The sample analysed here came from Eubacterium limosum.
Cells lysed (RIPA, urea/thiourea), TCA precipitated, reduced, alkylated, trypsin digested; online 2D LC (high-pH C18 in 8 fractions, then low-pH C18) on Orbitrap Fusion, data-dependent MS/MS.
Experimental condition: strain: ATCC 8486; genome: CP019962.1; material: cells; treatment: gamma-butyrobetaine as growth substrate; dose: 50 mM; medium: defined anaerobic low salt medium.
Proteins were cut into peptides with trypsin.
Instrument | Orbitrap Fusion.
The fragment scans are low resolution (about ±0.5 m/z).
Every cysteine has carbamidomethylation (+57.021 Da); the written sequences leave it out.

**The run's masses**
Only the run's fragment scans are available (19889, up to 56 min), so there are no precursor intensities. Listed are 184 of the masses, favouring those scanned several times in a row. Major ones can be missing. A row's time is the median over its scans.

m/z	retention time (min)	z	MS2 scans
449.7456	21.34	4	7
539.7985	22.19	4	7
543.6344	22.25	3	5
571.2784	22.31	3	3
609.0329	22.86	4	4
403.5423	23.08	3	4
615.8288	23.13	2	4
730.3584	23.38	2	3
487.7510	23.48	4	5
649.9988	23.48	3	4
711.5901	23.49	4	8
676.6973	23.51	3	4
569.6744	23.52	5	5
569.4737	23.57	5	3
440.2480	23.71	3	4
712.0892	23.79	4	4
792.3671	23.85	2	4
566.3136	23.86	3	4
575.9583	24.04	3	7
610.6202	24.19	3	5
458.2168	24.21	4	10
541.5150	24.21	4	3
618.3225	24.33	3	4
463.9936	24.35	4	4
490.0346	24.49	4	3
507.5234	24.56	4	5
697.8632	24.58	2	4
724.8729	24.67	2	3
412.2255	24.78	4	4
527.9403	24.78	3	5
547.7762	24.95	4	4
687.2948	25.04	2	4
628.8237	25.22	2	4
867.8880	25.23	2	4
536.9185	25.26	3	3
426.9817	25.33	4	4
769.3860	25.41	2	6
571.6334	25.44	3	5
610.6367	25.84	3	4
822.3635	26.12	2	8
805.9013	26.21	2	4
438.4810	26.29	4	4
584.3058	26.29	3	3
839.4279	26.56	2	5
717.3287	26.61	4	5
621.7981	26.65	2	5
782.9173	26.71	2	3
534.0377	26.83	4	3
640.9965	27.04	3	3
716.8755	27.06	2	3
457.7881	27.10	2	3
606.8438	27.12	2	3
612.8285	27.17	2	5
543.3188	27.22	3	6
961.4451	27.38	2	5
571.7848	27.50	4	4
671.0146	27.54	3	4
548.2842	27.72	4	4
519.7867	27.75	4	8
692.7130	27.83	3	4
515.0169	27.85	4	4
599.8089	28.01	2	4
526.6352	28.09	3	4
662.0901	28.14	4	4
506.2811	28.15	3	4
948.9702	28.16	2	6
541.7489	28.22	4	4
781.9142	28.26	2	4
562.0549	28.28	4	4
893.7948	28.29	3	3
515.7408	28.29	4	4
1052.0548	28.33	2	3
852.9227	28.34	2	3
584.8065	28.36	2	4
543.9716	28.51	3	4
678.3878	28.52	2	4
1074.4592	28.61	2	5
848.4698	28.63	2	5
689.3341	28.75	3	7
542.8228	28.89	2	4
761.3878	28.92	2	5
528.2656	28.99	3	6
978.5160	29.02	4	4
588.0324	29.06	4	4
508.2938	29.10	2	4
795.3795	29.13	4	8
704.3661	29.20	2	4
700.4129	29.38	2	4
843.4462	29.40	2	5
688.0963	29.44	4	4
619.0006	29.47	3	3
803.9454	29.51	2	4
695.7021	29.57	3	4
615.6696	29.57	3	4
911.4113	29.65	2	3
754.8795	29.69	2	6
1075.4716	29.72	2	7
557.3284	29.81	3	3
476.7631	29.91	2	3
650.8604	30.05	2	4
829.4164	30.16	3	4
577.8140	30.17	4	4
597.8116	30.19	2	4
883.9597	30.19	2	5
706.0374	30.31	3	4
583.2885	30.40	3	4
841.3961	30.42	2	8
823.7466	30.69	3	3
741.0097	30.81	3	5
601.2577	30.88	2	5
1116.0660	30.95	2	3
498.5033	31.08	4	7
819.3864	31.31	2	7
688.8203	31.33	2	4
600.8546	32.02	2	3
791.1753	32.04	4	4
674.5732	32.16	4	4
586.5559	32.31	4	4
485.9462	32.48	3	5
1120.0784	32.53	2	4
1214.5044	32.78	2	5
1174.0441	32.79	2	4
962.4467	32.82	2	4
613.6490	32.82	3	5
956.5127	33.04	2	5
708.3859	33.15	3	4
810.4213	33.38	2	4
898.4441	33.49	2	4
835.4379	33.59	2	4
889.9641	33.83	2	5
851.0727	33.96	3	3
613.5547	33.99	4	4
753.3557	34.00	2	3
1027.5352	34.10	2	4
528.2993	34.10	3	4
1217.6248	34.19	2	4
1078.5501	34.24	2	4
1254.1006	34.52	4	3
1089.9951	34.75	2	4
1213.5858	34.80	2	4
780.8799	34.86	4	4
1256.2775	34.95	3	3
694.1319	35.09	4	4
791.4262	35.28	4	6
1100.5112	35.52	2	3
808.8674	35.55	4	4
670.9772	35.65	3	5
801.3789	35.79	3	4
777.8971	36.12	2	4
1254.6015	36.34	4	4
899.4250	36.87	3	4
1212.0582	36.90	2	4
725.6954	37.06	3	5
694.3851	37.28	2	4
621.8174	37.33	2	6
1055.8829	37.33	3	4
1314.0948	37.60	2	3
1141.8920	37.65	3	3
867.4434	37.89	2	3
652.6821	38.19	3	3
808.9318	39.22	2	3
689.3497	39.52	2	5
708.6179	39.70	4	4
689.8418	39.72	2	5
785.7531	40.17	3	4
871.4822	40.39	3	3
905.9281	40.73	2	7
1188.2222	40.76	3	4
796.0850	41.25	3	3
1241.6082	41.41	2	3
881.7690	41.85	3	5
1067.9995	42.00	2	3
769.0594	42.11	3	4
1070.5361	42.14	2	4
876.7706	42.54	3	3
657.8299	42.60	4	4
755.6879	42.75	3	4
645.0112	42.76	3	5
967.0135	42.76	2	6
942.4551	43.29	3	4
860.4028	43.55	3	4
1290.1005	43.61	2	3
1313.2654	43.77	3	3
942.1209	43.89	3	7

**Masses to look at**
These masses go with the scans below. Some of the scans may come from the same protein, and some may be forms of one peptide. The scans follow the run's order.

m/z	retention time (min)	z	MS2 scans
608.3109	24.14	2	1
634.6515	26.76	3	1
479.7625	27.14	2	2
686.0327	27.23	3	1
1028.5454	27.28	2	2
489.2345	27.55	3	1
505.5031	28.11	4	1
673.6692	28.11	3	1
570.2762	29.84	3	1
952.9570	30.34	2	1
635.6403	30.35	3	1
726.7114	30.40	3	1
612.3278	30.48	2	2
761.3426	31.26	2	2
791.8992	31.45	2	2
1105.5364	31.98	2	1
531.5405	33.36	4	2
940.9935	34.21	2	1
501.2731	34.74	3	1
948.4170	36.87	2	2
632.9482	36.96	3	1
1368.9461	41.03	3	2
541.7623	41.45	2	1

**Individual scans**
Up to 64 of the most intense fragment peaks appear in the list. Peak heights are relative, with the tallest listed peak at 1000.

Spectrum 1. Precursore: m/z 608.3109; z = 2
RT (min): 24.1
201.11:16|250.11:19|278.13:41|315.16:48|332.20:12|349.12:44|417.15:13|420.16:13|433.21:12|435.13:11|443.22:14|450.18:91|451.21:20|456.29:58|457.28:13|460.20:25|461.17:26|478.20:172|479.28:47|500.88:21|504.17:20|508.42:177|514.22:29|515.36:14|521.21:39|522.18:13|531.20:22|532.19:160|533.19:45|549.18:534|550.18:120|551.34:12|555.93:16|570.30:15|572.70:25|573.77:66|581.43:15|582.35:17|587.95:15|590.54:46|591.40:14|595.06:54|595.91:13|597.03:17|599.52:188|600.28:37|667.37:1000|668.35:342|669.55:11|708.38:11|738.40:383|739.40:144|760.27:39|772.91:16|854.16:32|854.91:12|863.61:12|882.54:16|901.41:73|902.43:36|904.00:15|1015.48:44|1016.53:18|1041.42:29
Peak annotations: 456.29 = y4, 667.37 = y6, 738.40 = y7, 901.41 = y8, 1015.48 = y9, 508.42 = y9++, 572.70 = y10++, 315.16 = b3, 478.20 = b4, 549.18 = b5, 760.27 = b7, 1041.42 = b10, 460.20 = b4-H2O, 461.17 = b4-NH3, 531.20 = b5-H2O, 532.19 = b5-NH3, 450.18 = a4, 521.21 = a5, 599.52 = precursor-H2O++, 457.28 = y4 13C, 479.28 = b4 13C, 533.19 = b5-NH3 13C, 550.18 = b5 13C, 668.35 = y6 13C, 739.40 = y7 13C, 902.43 = y8 13C, 1016.53 = y9 13C
Match: AENYAPNPALR
Assignment confidence: 99%
Protein: Xylulose kinase (xylB_5, A0A6N3B300)

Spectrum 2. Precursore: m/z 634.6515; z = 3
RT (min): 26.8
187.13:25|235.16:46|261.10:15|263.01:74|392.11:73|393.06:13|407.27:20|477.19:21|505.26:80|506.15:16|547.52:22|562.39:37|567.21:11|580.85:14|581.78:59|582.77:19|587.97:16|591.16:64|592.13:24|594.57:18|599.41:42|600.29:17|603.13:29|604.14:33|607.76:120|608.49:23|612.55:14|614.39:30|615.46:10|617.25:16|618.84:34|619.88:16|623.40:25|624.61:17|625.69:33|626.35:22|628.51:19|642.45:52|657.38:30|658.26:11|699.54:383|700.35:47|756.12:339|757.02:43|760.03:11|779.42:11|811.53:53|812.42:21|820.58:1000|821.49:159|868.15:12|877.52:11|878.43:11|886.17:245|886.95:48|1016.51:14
Peak annotations: 657.38 = y7, 407.27 = y8++, 562.39 = y11++, 642.45 = y12++, 699.54 = y13++, 756.12 = y14++, 820.58 = y15++, 886.17 = y16++, 263.01 = b2, 392.11 = b3, 623.40 = b10++, 614.39 = b10-H2O++, 235.16 = a2, 477.19 = a4, 505.26 = b4 or y10++, 393.06 = b3 13C, 658.26 = y7 13C
Match: MMEINCNPVRPGLTAAK
Assignment confidence: 99%
Protein: Xylulose kinase (xylB_5, A0A6N3B300)

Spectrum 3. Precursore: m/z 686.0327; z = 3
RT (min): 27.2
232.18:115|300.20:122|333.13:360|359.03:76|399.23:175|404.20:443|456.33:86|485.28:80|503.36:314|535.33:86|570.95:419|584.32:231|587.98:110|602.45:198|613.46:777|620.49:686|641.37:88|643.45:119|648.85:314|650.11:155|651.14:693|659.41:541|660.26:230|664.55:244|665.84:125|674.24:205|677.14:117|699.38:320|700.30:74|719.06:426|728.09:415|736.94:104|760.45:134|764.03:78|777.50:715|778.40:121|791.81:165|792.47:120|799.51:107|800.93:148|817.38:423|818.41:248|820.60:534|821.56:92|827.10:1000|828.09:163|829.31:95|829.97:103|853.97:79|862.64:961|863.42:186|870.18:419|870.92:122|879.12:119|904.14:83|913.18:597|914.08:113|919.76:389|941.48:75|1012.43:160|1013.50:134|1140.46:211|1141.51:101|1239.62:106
Peak annotations: 232.18 = y2, 333.13 = y3, 404.20 = y4, 503.36 = y5, 602.45 = y6, 659.41 = y7, 760.45 = y8, 817.38 = y9, 651.14 = y15++, 736.94 = y17++, 800.93 = y19++, 879.12 = y21++, 300.20 = b3, 399.23 = b4, 456.33 = b5, 584.32 = b7, 641.37 = b8, 941.48 = b11, 1012.43 = b12, 535.33 = b13++, 1140.46 = b14, 570.95 = b14++, 1239.62 = b15, 620.49 = b15++, 648.85 = b16++, 699.38 = b17++, 728.09 = b18++, 777.50 = b19++, 827.10 = b20++, 862.64 = b21++, 913.18 = b22++, 719.06 = b18-H2O++, 904.14 = b22-H2O++, 660.26 = y7 13C, 818.41 = y9 13C, 1141.51 = b14 13C
Match: TVVVGGAGDNAAGAVGTGVVATGR
Assignment confidence: 99%
Protein: Xylulose kinase (xylB_5, A0A6N3B300)

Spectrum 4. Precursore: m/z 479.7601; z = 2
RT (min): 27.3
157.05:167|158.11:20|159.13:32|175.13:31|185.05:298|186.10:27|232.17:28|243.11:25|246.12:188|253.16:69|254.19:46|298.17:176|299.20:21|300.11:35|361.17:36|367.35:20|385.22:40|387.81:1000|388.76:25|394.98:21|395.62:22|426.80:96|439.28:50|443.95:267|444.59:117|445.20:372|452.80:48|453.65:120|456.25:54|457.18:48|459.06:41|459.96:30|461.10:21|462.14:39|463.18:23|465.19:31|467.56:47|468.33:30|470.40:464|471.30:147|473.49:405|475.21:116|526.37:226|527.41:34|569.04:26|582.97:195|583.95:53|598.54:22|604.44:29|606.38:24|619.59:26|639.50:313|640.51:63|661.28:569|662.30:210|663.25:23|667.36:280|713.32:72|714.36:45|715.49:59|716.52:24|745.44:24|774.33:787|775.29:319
Peak annotations: 175.13 = y1, 246.12 = y2, 361.17 = y3, 475.21 = y4, 661.28 = y5, 774.33 = y6, 387.81 = y6++, 185.05 = b2, 298.17 = b3, 713.32 = b6, 456.25 = a4, 157.05 = y1-H2O or a2, 470.40 = precursor-H2O++, 159.13 = imm(W), 662.30 = y5 13C, 775.29 = y6 13C
Match: AILWNDAR
Assignment confidence: 99%
Protein: Xylulose kinase (xylB_5, A0A6N3B300)

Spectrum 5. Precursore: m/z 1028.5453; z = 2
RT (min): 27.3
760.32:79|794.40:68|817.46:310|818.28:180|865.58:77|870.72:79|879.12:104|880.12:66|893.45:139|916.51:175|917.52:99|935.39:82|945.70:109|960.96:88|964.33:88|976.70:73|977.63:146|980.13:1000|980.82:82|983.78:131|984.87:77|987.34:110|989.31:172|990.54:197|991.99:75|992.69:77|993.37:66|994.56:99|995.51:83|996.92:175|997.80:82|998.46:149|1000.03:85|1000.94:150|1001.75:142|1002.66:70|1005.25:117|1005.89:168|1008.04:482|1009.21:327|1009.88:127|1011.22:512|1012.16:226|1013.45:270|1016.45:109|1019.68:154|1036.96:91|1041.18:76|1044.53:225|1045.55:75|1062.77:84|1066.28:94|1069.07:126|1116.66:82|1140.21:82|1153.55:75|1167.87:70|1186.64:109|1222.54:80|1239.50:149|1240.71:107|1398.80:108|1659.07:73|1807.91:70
Same neutral mass as scan 3, at another charge and at about the same time. Shared peaks include that scan's b15, y8, y9 and y21++.
Peak annotations: 760.32 = y8, 817.46 = y9, 916.51 = y10, 987.34 = y11, 1044.53 = y12, 1186.64 = y14, 879.12 = y21++, 1239.50 = b15, 994.56 = b12-H2O, 1222.54 = b15-NH3, 1807.91 = b22-NH3, 1019.68 = precursor-H2O++, 818.28 = y9 13C, 917.52 = y10 13C, 1045.55 = y12 13C
Match: TVVVGGAGDNAAGAVGTGVVATGR
Assignment confidence: 90%
Protein: Xylulose kinase (xylB_5, A0A6N3B300)

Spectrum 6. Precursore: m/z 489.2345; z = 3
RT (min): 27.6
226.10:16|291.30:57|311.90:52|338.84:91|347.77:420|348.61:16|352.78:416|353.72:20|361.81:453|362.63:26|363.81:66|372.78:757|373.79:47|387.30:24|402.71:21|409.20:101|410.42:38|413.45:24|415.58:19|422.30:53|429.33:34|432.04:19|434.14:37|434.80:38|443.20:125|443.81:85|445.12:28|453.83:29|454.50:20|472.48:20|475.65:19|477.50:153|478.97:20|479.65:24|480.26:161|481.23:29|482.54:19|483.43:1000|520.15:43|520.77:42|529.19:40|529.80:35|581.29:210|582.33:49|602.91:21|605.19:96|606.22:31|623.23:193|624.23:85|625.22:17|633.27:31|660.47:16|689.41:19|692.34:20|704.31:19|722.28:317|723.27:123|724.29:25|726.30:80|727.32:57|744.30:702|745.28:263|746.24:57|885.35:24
Peak annotations: 409.20 = y3, 480.26 = y4, 581.29 = y5, 744.30 = y6, 372.78 = y6++, 422.30 = y7++, 623.23 = b5, 722.28 = b6, 361.81 = b6++, 885.35 = b7, 443.20 = b7++, 529.19 = b9++, 726.30 = y6-H2O, 605.19 = b5-H2O, 352.78 = b6-H2O++, 483.43 = precursor-H2O+++, 481.23 = y4 13C, 582.33 = y5 13C, 624.23 = b5 13C, 723.27 = b6 13C, 745.28 = y6 13C
Match: DKYDTVYTAFDK
Assignment confidence: 99%
Protein: Xylulose kinase (xylB_5, A0A6N3B300)

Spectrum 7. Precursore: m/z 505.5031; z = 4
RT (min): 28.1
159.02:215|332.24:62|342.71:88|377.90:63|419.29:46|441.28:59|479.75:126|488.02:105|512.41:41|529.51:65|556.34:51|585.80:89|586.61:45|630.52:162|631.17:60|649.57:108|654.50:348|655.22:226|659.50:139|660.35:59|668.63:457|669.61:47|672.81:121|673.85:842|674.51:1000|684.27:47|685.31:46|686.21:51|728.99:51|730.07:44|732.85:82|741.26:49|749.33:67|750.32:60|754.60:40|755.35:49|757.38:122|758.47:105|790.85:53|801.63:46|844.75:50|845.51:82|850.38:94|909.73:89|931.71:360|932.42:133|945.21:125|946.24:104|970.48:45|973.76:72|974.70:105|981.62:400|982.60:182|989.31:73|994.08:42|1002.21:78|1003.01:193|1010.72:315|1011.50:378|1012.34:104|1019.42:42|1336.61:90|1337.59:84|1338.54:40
Peak annotations: 488.02 = y10++, 909.73 = y17++, 981.62 = y19++, 686.21 = b7
Match: GGSISHFFLVGGCDGAKPGR
Assignment confidence: 85%
Protein: Hydroxylamine reductase (hcp, A0AAC9QZB0)

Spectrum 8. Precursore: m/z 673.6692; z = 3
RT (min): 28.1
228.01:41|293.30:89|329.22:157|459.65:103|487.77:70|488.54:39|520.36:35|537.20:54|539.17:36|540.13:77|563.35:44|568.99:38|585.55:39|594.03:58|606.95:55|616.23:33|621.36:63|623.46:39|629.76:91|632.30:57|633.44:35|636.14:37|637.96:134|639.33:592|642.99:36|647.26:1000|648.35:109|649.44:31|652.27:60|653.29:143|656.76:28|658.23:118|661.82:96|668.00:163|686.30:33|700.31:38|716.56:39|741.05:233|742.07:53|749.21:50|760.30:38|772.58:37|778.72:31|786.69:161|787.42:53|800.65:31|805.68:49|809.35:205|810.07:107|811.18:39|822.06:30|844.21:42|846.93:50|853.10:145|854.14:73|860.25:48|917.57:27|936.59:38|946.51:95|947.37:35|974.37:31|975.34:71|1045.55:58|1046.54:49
Peak annotations: 329.22 = y3, 293.30 = y6++, 700.31 = y7, 917.57 = y9, 459.65 = y9++, 974.37 = y10, 487.77 = y10++, 594.03 = y12++, 741.05 = y14++, 809.35 = y15++, 853.10 = y16++, 539.17 = b6, 686.30 = b7, 946.51 = b9, 1045.55 = b10, 658.23 = a7 or y13-H2O++, 947.37 = b9 13C, 1046.54 = b10 13C
Match: GGSISHFFLVGGCDGAKPGR
Assignment confidence: 99%
Protein: Hydroxylamine reductase (hcp, A0AAC9QZB0)

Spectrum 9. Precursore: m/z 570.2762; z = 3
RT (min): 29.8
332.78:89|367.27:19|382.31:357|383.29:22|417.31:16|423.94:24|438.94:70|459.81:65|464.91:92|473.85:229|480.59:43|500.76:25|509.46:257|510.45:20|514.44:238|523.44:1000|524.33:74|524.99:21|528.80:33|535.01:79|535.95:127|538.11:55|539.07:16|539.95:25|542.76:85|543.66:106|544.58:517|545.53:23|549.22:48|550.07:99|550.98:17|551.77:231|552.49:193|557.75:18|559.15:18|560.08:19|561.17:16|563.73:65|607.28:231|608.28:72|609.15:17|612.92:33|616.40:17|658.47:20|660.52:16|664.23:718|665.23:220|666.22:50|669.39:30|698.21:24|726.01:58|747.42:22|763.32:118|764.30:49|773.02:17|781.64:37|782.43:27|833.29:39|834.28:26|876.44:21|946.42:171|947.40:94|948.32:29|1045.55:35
Against scan 8, the neutral mass is about 310.18 Da lighter. Recurring here: that scan's b9 and b10. Shifted by that mass, divided by the ion's charge: that scan's y9 to 607.28 (y6 here), y10 to 664.23 (y7 here), y10++ to 332.78 (y7++ here).
Peak annotations: 550.07 = y5, 607.28 = y6, 664.23 = y7, 332.78 = y7++, 763.32 = y8, 382.31 = y8++, 876.44 = y9, 833.29 = b8, 946.42 = b9, 473.85 = b9++, 1045.55 = b10, 523.44 = b10++, 551.77 = b11++, 464.91 = b9-H2O++, 514.44 = b10-H2O++, 542.76 = b11-H2O++, 550.98 = y5 13C, 608.28 = y6 13C, 665.23 = y7 13C, 764.30 = y8 13C, 834.28 = b8 13C, 947.40 = b9 13C
Match: GGSISHFFLVGGCDGAK
Assignment confidence: 99%
Protein: Hydroxylamine reductase (hcp, A0AAC9QZB0)

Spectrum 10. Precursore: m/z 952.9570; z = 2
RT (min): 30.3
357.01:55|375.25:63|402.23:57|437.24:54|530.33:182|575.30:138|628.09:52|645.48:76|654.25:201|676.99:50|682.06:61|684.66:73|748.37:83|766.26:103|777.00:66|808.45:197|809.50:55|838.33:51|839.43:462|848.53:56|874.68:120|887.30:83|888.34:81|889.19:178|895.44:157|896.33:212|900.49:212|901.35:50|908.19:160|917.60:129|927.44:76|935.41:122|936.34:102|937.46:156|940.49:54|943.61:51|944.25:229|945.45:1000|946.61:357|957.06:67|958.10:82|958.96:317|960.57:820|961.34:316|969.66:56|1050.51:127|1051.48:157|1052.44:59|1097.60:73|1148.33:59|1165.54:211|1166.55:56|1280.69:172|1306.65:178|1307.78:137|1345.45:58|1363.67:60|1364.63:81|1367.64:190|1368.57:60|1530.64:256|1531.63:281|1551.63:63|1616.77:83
Peak annotations: 402.23 = y3, 530.33 = y4, 645.48 = y5, 808.45 = y6, 937.46 = y7, 1050.51 = y8, 1165.54 = y9, 1280.69 = y10, 1367.64 = y11, 1530.64 = y12, 839.43 = y13++, 375.25 = b3, 1097.60 = b9, 1616.77 = b13, 838.33 = b7-NH3, 940.49 = a8, 944.25 = precursor-H2O++, 809.50 = y6 13C, 1166.55 = y9 13C, 1368.57 = y11 13C, 1531.63 = y12 13C
Match: NLFYSDDLEYDKINR
Assignment confidence: 99%
Protein: Xylulose kinase (xylB_5, A0A6N3B300)

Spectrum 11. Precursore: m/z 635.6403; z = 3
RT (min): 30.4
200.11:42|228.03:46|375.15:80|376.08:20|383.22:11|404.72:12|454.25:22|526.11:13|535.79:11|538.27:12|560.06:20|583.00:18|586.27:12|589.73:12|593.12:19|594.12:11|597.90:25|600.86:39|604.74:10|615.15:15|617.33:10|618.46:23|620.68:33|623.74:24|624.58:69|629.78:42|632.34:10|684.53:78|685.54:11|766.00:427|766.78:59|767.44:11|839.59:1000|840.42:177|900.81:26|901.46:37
Peak annotations: 684.53 = y11++, 766.00 = y12++, 839.59 = y13++, 560.06 = y13+++, 597.90 = y14+++, 228.03 = b2, 375.15 = b3, 200.11 = a2, 629.78 = precursor-H2O+++, 376.08 = b3 13C
Match: NLFYSDDLEYDKINR
Assignment confidence: 90%
Protein: Xylulose kinase (xylB_5, A0A6N3B300)

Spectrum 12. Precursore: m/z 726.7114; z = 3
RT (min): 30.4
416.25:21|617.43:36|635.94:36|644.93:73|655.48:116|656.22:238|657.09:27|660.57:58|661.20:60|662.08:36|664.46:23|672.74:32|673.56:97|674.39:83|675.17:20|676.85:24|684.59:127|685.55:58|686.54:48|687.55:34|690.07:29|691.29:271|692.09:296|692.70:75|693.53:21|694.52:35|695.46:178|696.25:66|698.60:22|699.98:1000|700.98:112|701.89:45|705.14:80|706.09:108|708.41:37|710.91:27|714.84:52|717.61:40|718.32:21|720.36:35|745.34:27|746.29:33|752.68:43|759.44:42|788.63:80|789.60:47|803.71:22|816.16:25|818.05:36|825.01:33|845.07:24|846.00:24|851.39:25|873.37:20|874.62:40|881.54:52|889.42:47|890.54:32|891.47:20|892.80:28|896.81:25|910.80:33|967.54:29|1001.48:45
Peak annotations: 660.57 = y6, 788.63 = y8, 695.46 = b12++, 673.56 = b6-NH3, 789.60 = y8 13C
Match: KDHTAHLQDELTGAMIGLAR selected as M+1
Assignment confidence: 75%
Protein: Hydroxylamine reductase (hcp, A0AAC9QZB0), if the peptide is right

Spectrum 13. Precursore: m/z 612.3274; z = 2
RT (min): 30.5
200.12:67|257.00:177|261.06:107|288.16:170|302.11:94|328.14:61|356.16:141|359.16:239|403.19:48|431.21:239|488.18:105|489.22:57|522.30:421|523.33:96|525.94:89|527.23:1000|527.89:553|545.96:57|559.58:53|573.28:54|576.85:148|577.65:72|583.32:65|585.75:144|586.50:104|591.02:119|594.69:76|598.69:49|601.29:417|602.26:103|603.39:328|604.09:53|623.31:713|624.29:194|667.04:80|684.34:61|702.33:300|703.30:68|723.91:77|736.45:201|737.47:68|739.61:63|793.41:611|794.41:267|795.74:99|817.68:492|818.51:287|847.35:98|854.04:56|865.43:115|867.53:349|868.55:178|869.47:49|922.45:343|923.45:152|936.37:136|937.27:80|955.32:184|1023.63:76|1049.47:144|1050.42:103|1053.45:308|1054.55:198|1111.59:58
Peak annotations: 288.16 = y2, 359.16 = y3, 522.30 = y4, 623.31 = y5, 736.45 = y6, 793.41 = y7, 922.45 = y8, 1053.45 = y9, 527.23 = y9++, 576.85 = y10++, 302.11 = b3, 431.21 = b4, 488.18 = b5, 601.29 = b6, 702.33 = b7, 865.43 = b8, 936.37 = b9, 1049.47 = b10, 583.32 = b6-H2O, 684.34 = b7-H2O, 847.35 = b8-H2O, 403.19 = a4, 573.28 = a6, 603.39 = precursor-H2O++, 523.33 = y4 13C, 602.26 = b6 13C, 624.29 = y5 13C, 703.30 = b7 13C, 737.47 = y6 13C, 794.41 = y7 13C, 923.45 = y8 13C, 937.27 = b9 13C, 1050.42 = b10 13C, 1054.55 = y9 13C
Match: AVMEGITYALR
Assignment confidence: 99%
Protein: Xylulose kinase (xylB_5, A0A6N3B300)

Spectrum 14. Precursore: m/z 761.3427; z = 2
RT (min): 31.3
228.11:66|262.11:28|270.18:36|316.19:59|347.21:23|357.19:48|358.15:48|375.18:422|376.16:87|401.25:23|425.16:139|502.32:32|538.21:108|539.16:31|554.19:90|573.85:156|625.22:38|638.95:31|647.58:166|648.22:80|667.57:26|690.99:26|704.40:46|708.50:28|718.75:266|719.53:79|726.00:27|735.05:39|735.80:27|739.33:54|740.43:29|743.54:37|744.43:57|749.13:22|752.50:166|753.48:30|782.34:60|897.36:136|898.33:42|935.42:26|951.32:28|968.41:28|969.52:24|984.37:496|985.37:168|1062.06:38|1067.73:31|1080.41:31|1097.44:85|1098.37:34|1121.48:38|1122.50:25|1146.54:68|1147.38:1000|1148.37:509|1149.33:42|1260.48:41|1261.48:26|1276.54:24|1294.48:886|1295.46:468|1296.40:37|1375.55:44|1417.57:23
Compared with scan 11, this peptide measures about 383.23 Da lighter. The peaks in common include that scan's b2 and b3. Moved by the same mass, divided by the ion's charge: scan 11's y13++ to 647.58 (y10++ here).
Peak annotations: 262.11 = y2, 425.16 = y3, 554.19 = y4, 782.34 = y6, 897.36 = y7, 984.37 = y8, 1147.38 = y9, 1294.48 = y10, 647.58 = y10++, 704.40 = y11++, 228.11 = b2, 375.18 = b3, 538.21 = b4, 625.22 = b5, 968.41 = b8, 1097.44 = b9, 1260.48 = b10, 1375.55 = b11, 1276.54 = y10-H2O, 357.19 = b3-H2O, 358.15 = b3-NH3, 951.32 = b8-NH3, 1080.41 = b9-NH3, 347.21 = a3, 752.50 = precursor-H2O++, 376.16 = b3 13C, 539.16 = b4 13C, 898.33 = y7 13C, 985.37 = y8 13C, 1098.37 = b9 13C, 1148.37 = y9 13C, 1261.48 = b10 13C, 1295.46 = y10 13C
Match: NLFYSDDLEYDK
Assignment confidence: 99%
Protein: Xylulose kinase (xylB_5, A0A6N3B300)

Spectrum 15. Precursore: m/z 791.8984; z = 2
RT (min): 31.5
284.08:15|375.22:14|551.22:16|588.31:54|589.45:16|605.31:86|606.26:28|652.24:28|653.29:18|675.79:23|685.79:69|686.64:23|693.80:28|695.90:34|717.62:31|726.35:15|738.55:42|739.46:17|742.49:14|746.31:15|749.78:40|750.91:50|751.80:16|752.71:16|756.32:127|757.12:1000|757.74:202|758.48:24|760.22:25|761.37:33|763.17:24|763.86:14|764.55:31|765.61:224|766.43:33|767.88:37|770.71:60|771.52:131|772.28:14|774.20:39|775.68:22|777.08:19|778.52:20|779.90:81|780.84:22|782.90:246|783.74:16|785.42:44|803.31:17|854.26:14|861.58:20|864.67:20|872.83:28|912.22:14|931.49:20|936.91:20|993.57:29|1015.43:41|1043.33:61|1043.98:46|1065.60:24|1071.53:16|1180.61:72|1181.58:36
Peak annotations: 652.24 = y6, 765.61 = y7, 864.67 = y8, 1065.60 = y11, 1180.61 = y12, 1015.43 = b11-NH3, 782.90 = precursor-H2O++, 766.43 = y7 13C, 1181.58 = y12 13C
Match: MTGIN[Deamidated]GGSVLTTGFAR
Assignment confidence: 98%
Protein: Hydroxylamine reductase (hcp, A0AAC9QZB0)

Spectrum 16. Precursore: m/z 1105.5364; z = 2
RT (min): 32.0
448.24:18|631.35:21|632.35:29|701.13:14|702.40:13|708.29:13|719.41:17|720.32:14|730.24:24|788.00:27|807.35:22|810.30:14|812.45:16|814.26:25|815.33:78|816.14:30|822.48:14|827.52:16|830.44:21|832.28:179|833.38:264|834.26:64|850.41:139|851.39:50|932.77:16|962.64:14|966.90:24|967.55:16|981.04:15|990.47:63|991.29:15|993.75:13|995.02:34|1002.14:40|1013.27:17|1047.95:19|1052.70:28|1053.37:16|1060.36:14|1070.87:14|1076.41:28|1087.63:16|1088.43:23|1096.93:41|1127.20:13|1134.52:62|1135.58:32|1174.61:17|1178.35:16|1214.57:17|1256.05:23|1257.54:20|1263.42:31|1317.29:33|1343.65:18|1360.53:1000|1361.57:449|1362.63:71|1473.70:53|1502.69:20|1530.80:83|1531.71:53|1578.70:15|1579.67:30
Peak annotations: 807.35 = y7, 1134.52 = y10, 1263.42 = y11, 632.35 = y11++, 1360.53 = y12, 1473.70 = y13, 1530.80 = y14, 850.41 = b8, 1076.41 = b10, 1502.69 = b14, 832.28 = b8-H2O, 833.38 = b8-NH3, 834.26 = b8-NH3 13C, 851.39 = b8 13C, 1135.58 = y10 13C, 1361.57 = y12 13C, 1531.71 = y14 13C
Match: ANTETYGIPEPTEVSMTIEK
Assignment confidence: 90%
Protein: Hydroxylamine reductase (hcp, A0AAC9QZB0)

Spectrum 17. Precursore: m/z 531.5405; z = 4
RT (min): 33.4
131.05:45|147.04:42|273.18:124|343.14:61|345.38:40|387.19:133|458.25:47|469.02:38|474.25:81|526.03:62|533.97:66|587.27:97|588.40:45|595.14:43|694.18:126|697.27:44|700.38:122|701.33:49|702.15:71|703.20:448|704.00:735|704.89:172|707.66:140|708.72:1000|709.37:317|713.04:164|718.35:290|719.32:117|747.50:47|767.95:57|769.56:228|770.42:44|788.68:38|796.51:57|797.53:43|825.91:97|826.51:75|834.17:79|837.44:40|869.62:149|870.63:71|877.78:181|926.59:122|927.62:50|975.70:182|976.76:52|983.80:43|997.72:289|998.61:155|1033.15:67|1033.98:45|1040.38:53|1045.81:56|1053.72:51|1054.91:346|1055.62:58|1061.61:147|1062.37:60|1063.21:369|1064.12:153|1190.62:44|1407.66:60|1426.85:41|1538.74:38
Peak annotations: no ion series assigned
Match: no confident match

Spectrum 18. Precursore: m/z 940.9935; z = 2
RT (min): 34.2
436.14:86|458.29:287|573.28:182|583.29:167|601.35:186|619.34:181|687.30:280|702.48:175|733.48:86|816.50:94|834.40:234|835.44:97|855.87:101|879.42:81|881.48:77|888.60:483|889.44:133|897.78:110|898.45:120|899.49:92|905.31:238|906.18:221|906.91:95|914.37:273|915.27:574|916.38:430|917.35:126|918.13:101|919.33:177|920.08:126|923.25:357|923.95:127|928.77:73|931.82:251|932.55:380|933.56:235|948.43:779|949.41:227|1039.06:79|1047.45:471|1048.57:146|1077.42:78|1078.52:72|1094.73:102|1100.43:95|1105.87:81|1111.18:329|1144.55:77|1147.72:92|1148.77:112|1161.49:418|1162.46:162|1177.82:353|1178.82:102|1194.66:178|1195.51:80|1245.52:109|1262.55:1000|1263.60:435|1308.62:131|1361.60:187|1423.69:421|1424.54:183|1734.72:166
Peak annotations: 458.29 = y4, 573.28 = y5, 687.30 = y6, 948.43 = y8, 1047.45 = y9, 1161.49 = y10, 1262.55 = y11, 1361.60 = y12, 855.87 = y15++, 619.34 = b6, 1194.66 = b11, 1308.62 = b12, 1423.69 = b13, 1734.72 = b16, 1144.55 = y10-NH3, 1245.52 = y11-NH3, 601.35 = b6-H2O, 834.40 = y7 or b8, 931.82 = precursor-H2O++, 949.41 = y8 13C, 1048.57 = y9 13C, 1162.46 = y10 13C, 1195.51 = b11 13C, 1263.60 = y11 13C, 1424.54 = b13 13C
Match: GLFTTVTNVNFNDPTIK
Assignment confidence: 99%
Protein: Hydroxylamine reductase (hcp, A0AAC9QZB0)

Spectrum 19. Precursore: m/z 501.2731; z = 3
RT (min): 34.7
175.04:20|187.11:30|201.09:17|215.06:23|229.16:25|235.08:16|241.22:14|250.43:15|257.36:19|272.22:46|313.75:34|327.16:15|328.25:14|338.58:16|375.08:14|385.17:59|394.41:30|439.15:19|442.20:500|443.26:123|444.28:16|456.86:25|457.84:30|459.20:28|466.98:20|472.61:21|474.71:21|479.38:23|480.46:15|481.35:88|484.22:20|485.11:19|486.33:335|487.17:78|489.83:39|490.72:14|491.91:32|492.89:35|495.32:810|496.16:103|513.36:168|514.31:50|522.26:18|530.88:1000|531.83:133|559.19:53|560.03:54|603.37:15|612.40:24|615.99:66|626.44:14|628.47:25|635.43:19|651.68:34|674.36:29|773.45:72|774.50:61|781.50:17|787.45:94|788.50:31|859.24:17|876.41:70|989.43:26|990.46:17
Peak annotations: 272.22 = y2, 385.17 = y3, 442.20 = y4, 513.36 = y5, 313.75 = y6++, 876.41 = b8, 989.43 = b9, 530.88 = b10++, 615.99 = b12++, 486.33 = b9-H2O++, 443.26 = y4 13C, 514.31 = y5 13C, 990.46 = b9 13C
Match: FNDLDLGTIAGLPR
Assignment confidence: 99%
Protein: Hydroxylamine reductase (hcp, A0AAC9QZB0)

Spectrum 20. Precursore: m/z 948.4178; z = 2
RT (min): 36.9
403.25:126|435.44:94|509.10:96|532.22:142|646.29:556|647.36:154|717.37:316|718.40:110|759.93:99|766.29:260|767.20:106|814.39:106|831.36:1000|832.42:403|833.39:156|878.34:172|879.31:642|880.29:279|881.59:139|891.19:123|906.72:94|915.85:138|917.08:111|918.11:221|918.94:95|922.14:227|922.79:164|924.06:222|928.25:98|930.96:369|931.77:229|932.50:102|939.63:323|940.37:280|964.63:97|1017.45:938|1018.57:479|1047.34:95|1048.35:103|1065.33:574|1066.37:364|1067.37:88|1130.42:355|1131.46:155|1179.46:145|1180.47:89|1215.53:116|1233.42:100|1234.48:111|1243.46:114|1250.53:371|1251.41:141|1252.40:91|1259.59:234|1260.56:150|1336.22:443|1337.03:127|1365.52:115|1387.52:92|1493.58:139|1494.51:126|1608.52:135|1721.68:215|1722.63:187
Peak annotations: 403.25 = y3, 532.22 = y4, 646.29 = y5, 717.37 = y6, 831.36 = y7, 1017.45 = y8, 1130.42 = y9, 1259.59 = y10, 1387.52 = y11, 759.93 = y12++, 509.10 = b4, 766.29 = b6, 879.31 = b7, 1065.33 = b8, 1179.46 = b9, 1250.53 = b10, 1493.58 = b12, 1608.52 = b13, 1721.68 = b14, 814.39 = y7-NH3, 1047.34 = b8-H2O, 1048.35 = b8-NH3, 1233.42 = b10-NH3, 939.63 = precursor-H2O++, 647.36 = y5 13C, 718.40 = y6 13C, 767.20 = b6 13C, 832.42 = y7 13C, 880.29 = b7 13C, 1018.57 = y8 13C, 1066.37 = b8 13C, 1131.46 = y9 13C, 1180.47 = b9 13C, 1251.41 = b10 13C, 1260.56 = y10 13C, 1494.51 = b12 13C, 1722.63 = b14 13C
Match: DFDMQELWNANEDIR
Assignment confidence: 99%
Protein: Hydroxylamine reductase (hcp, A0AAC9QZB0)

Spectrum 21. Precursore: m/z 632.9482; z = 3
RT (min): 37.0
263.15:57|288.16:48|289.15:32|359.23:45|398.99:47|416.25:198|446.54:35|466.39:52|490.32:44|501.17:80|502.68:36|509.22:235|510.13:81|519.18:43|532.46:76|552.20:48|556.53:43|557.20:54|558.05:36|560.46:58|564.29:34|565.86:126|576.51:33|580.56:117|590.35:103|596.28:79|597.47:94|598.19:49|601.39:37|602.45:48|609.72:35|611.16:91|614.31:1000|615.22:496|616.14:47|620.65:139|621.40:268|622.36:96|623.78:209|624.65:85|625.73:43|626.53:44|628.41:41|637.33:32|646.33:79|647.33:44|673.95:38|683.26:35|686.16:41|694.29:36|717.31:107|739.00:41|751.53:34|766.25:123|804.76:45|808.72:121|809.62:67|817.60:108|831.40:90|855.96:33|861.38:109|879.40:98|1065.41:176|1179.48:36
Peak annotations: 288.16 = y2, 646.33 = y5, 717.31 = y6, 359.23 = y6++, 831.40 = y7, 416.25 = y7++, 565.86 = y9++, 694.29 = y11++, 817.60 = y13++, 263.15 = b2, 637.33 = b5, 766.25 = b6, 879.40 = b7, 1065.41 = b8, 1179.48 = b9, 590.35 = b9++, 621.40 = y10-H2O++, 509.22 = b4 or y8++, 861.38 = b14++ or b7-H2O, 647.33 = y5 13C
Match: DFDMQELWNANEDIR selected as M+1
Assignment confidence: 99%
Protein: Hydroxylamine reductase (hcp, A0AAC9QZB0)

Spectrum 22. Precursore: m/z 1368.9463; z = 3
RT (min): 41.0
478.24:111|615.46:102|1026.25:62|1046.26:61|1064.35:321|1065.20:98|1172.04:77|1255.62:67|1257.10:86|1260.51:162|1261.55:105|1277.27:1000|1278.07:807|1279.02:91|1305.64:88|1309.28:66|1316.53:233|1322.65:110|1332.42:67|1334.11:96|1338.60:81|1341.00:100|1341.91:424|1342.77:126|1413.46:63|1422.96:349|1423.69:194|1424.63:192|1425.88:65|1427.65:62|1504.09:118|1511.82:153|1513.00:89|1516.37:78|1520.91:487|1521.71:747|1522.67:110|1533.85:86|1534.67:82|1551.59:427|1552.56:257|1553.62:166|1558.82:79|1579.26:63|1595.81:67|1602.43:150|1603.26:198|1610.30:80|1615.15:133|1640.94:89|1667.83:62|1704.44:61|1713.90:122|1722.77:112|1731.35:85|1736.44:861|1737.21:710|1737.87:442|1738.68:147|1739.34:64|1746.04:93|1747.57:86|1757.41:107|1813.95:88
Peak annotations: 478.24 = y4, 1427.65 = y12, 1277.27 = y22++, 1341.00 = y23++, 1422.96 = y24++, 1520.91 = y26++, 1602.43 = y27++, 1064.35 = b9, 1260.51 = b11, 1423.69 = b12, 1551.59 = b13, 1813.95 = b31++, 1413.46 = y24-H2O++, 1511.82 = y26-H2O++, 1046.26 = b9-H2O, 1757.41 = b30++ or y30-H2O++, 1065.20 = b9 13C, 1261.55 = b11 13C, 1424.63 = b12 13C, 1552.56 = b13 13C
Match: EIAQMAQEYPVYQPNN[Deamidated]GWSEQDPEDWYTAAIATMR selected as M+1
Assignment confidence: 50%
Could also be: EIAQMAQEYPVYQPN[Deamidated]NGWSEQDPEDWYTAAIATMR selected as M+1 5%
Protein: Xylulose kinase (xylB_5, A0A6N3B300), if the peptide is right

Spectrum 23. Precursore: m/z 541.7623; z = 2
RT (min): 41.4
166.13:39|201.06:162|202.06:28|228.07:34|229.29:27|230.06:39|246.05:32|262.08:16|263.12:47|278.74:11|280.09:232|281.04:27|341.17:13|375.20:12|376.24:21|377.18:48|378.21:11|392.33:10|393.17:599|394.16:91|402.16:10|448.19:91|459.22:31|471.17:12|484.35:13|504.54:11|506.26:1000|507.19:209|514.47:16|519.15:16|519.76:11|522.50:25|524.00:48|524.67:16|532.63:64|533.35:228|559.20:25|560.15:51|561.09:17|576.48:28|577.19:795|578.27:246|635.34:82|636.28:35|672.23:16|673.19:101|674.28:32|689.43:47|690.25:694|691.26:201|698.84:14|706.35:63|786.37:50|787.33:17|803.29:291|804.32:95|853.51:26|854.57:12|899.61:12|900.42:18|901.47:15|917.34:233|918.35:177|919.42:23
Peak annotations: 166.13 = y1, 280.09 = y2, 393.17 = y3, 506.26 = y4, 635.34 = y5, 706.35 = y6, 853.51 = y7, 230.06 = b2, 377.18 = b3, 448.19 = b4, 577.19 = b5, 690.25 = b6, 803.29 = b7, 917.34 = b8, 263.12 = y2-NH3, 376.24 = y3-NH3, 559.20 = b5-H2O, 560.15 = b5-NH3, 673.19 = b6-NH3, 786.37 = b7-NH3, 378.21 = b3 13C, 394.16 = y3 13C, 507.19 = y4 13C, 561.09 = b5-NH3 13C, 578.27 = b5 13C, 636.28 = y5 13C, 674.28 = b6-NH3 13C, 691.26 = b6 13C, 787.33 = b7-NH3 13C, 804.32 = b7 13C, 854.57 = y7 13C
Match: DNFAEILNF
Assignment confidence: 99%
Protein: Xylulose kinase (xylB_5, A0A6N3B300)

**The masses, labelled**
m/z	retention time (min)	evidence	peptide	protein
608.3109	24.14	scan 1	AENYAPNPALR	Xylulose kinase (A0A6N3B300)
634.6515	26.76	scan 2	MMEINCNPVRPGLTAAK	Xylulose kinase (A0A6N3B300)
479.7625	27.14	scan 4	AILWNDAR	Xylulose kinase (A0A6N3B300)
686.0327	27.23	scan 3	TVVVGGAGDNAAGAVGTGVVATGR	Xylulose kinase (A0A6N3B300)
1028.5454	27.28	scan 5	TVVVGGAGDNAAGAVGTGVVATGR	Xylulose kinase (A0A6N3B300)
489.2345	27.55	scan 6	DKYDTVYTAFDK	Xylulose kinase (A0A6N3B300)
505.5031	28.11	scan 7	GGSISHFFLVGGCDGAKPGR	hcp
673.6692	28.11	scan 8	GGSISHFFLVGGCDGAKPGR	hcp
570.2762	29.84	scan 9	GGSISHFFLVGGCDGAK	hcp
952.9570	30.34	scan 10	NLFYSDDLEYDKINR	Xylulose kinase (A0A6N3B300)
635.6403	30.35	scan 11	NLFYSDDLEYDKINR	Xylulose kinase (A0A6N3B300)
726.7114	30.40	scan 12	KDHTAHLQDELTGAMIGLAR selected as M+1 (uncertain)	hcp, if the peptide is right
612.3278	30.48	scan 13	AVMEGITYALR	Xylulose kinase (A0A6N3B300)
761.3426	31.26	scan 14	NLFYSDDLEYDK	Xylulose kinase (A0A6N3B300)
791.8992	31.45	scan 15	MTGIN[Deamidated]GGSVLTTGFAR	hcp
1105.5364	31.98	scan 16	ANTETYGIPEPTEVSMTIEK	hcp
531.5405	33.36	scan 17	not assigned	-
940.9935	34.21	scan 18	GLFTTVTNVNFNDPTIK	hcp
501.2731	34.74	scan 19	FNDLDLGTIAGLPR	hcp
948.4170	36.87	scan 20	DFDMQELWNANEDIR	hcp
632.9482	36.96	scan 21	DFDMQELWNANEDIR selected as M+1	hcp
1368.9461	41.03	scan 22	EIAQMAQEYPVYQPNN[Deamidated]GWSEQDPEDWYTAAIATMR selected as M+1 (only a guess)	Xylulose kinase (A0A6N3B300), if the peptide is right
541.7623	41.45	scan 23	DNFAEILNF	Xylulose kinase (A0A6N3B300)

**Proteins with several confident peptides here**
- Scans 1, 2, 3, 4, 5, 6, 10, 11, 13, 14 and 23: 9 peptides of Xylulose kinase (xylB_5, A0A6N3B300). These scans cover residues 97-104, 121-137, 232-255, 310-324, 373-383, 464-486 and 493-501 of its 501 residues. Scan 22 may belong here too.
- Scans 7, 8, 9, 15, 16, 18, 19, 20 and 21: 7 peptides of Hydroxylamine reductase (hcp, A0AAC9QZB0). These scans cover residues 63-79, 98-112, 183-202, 330-345, 361-380 and 406-419 of its 518 residues. Scan 12 may belong here too.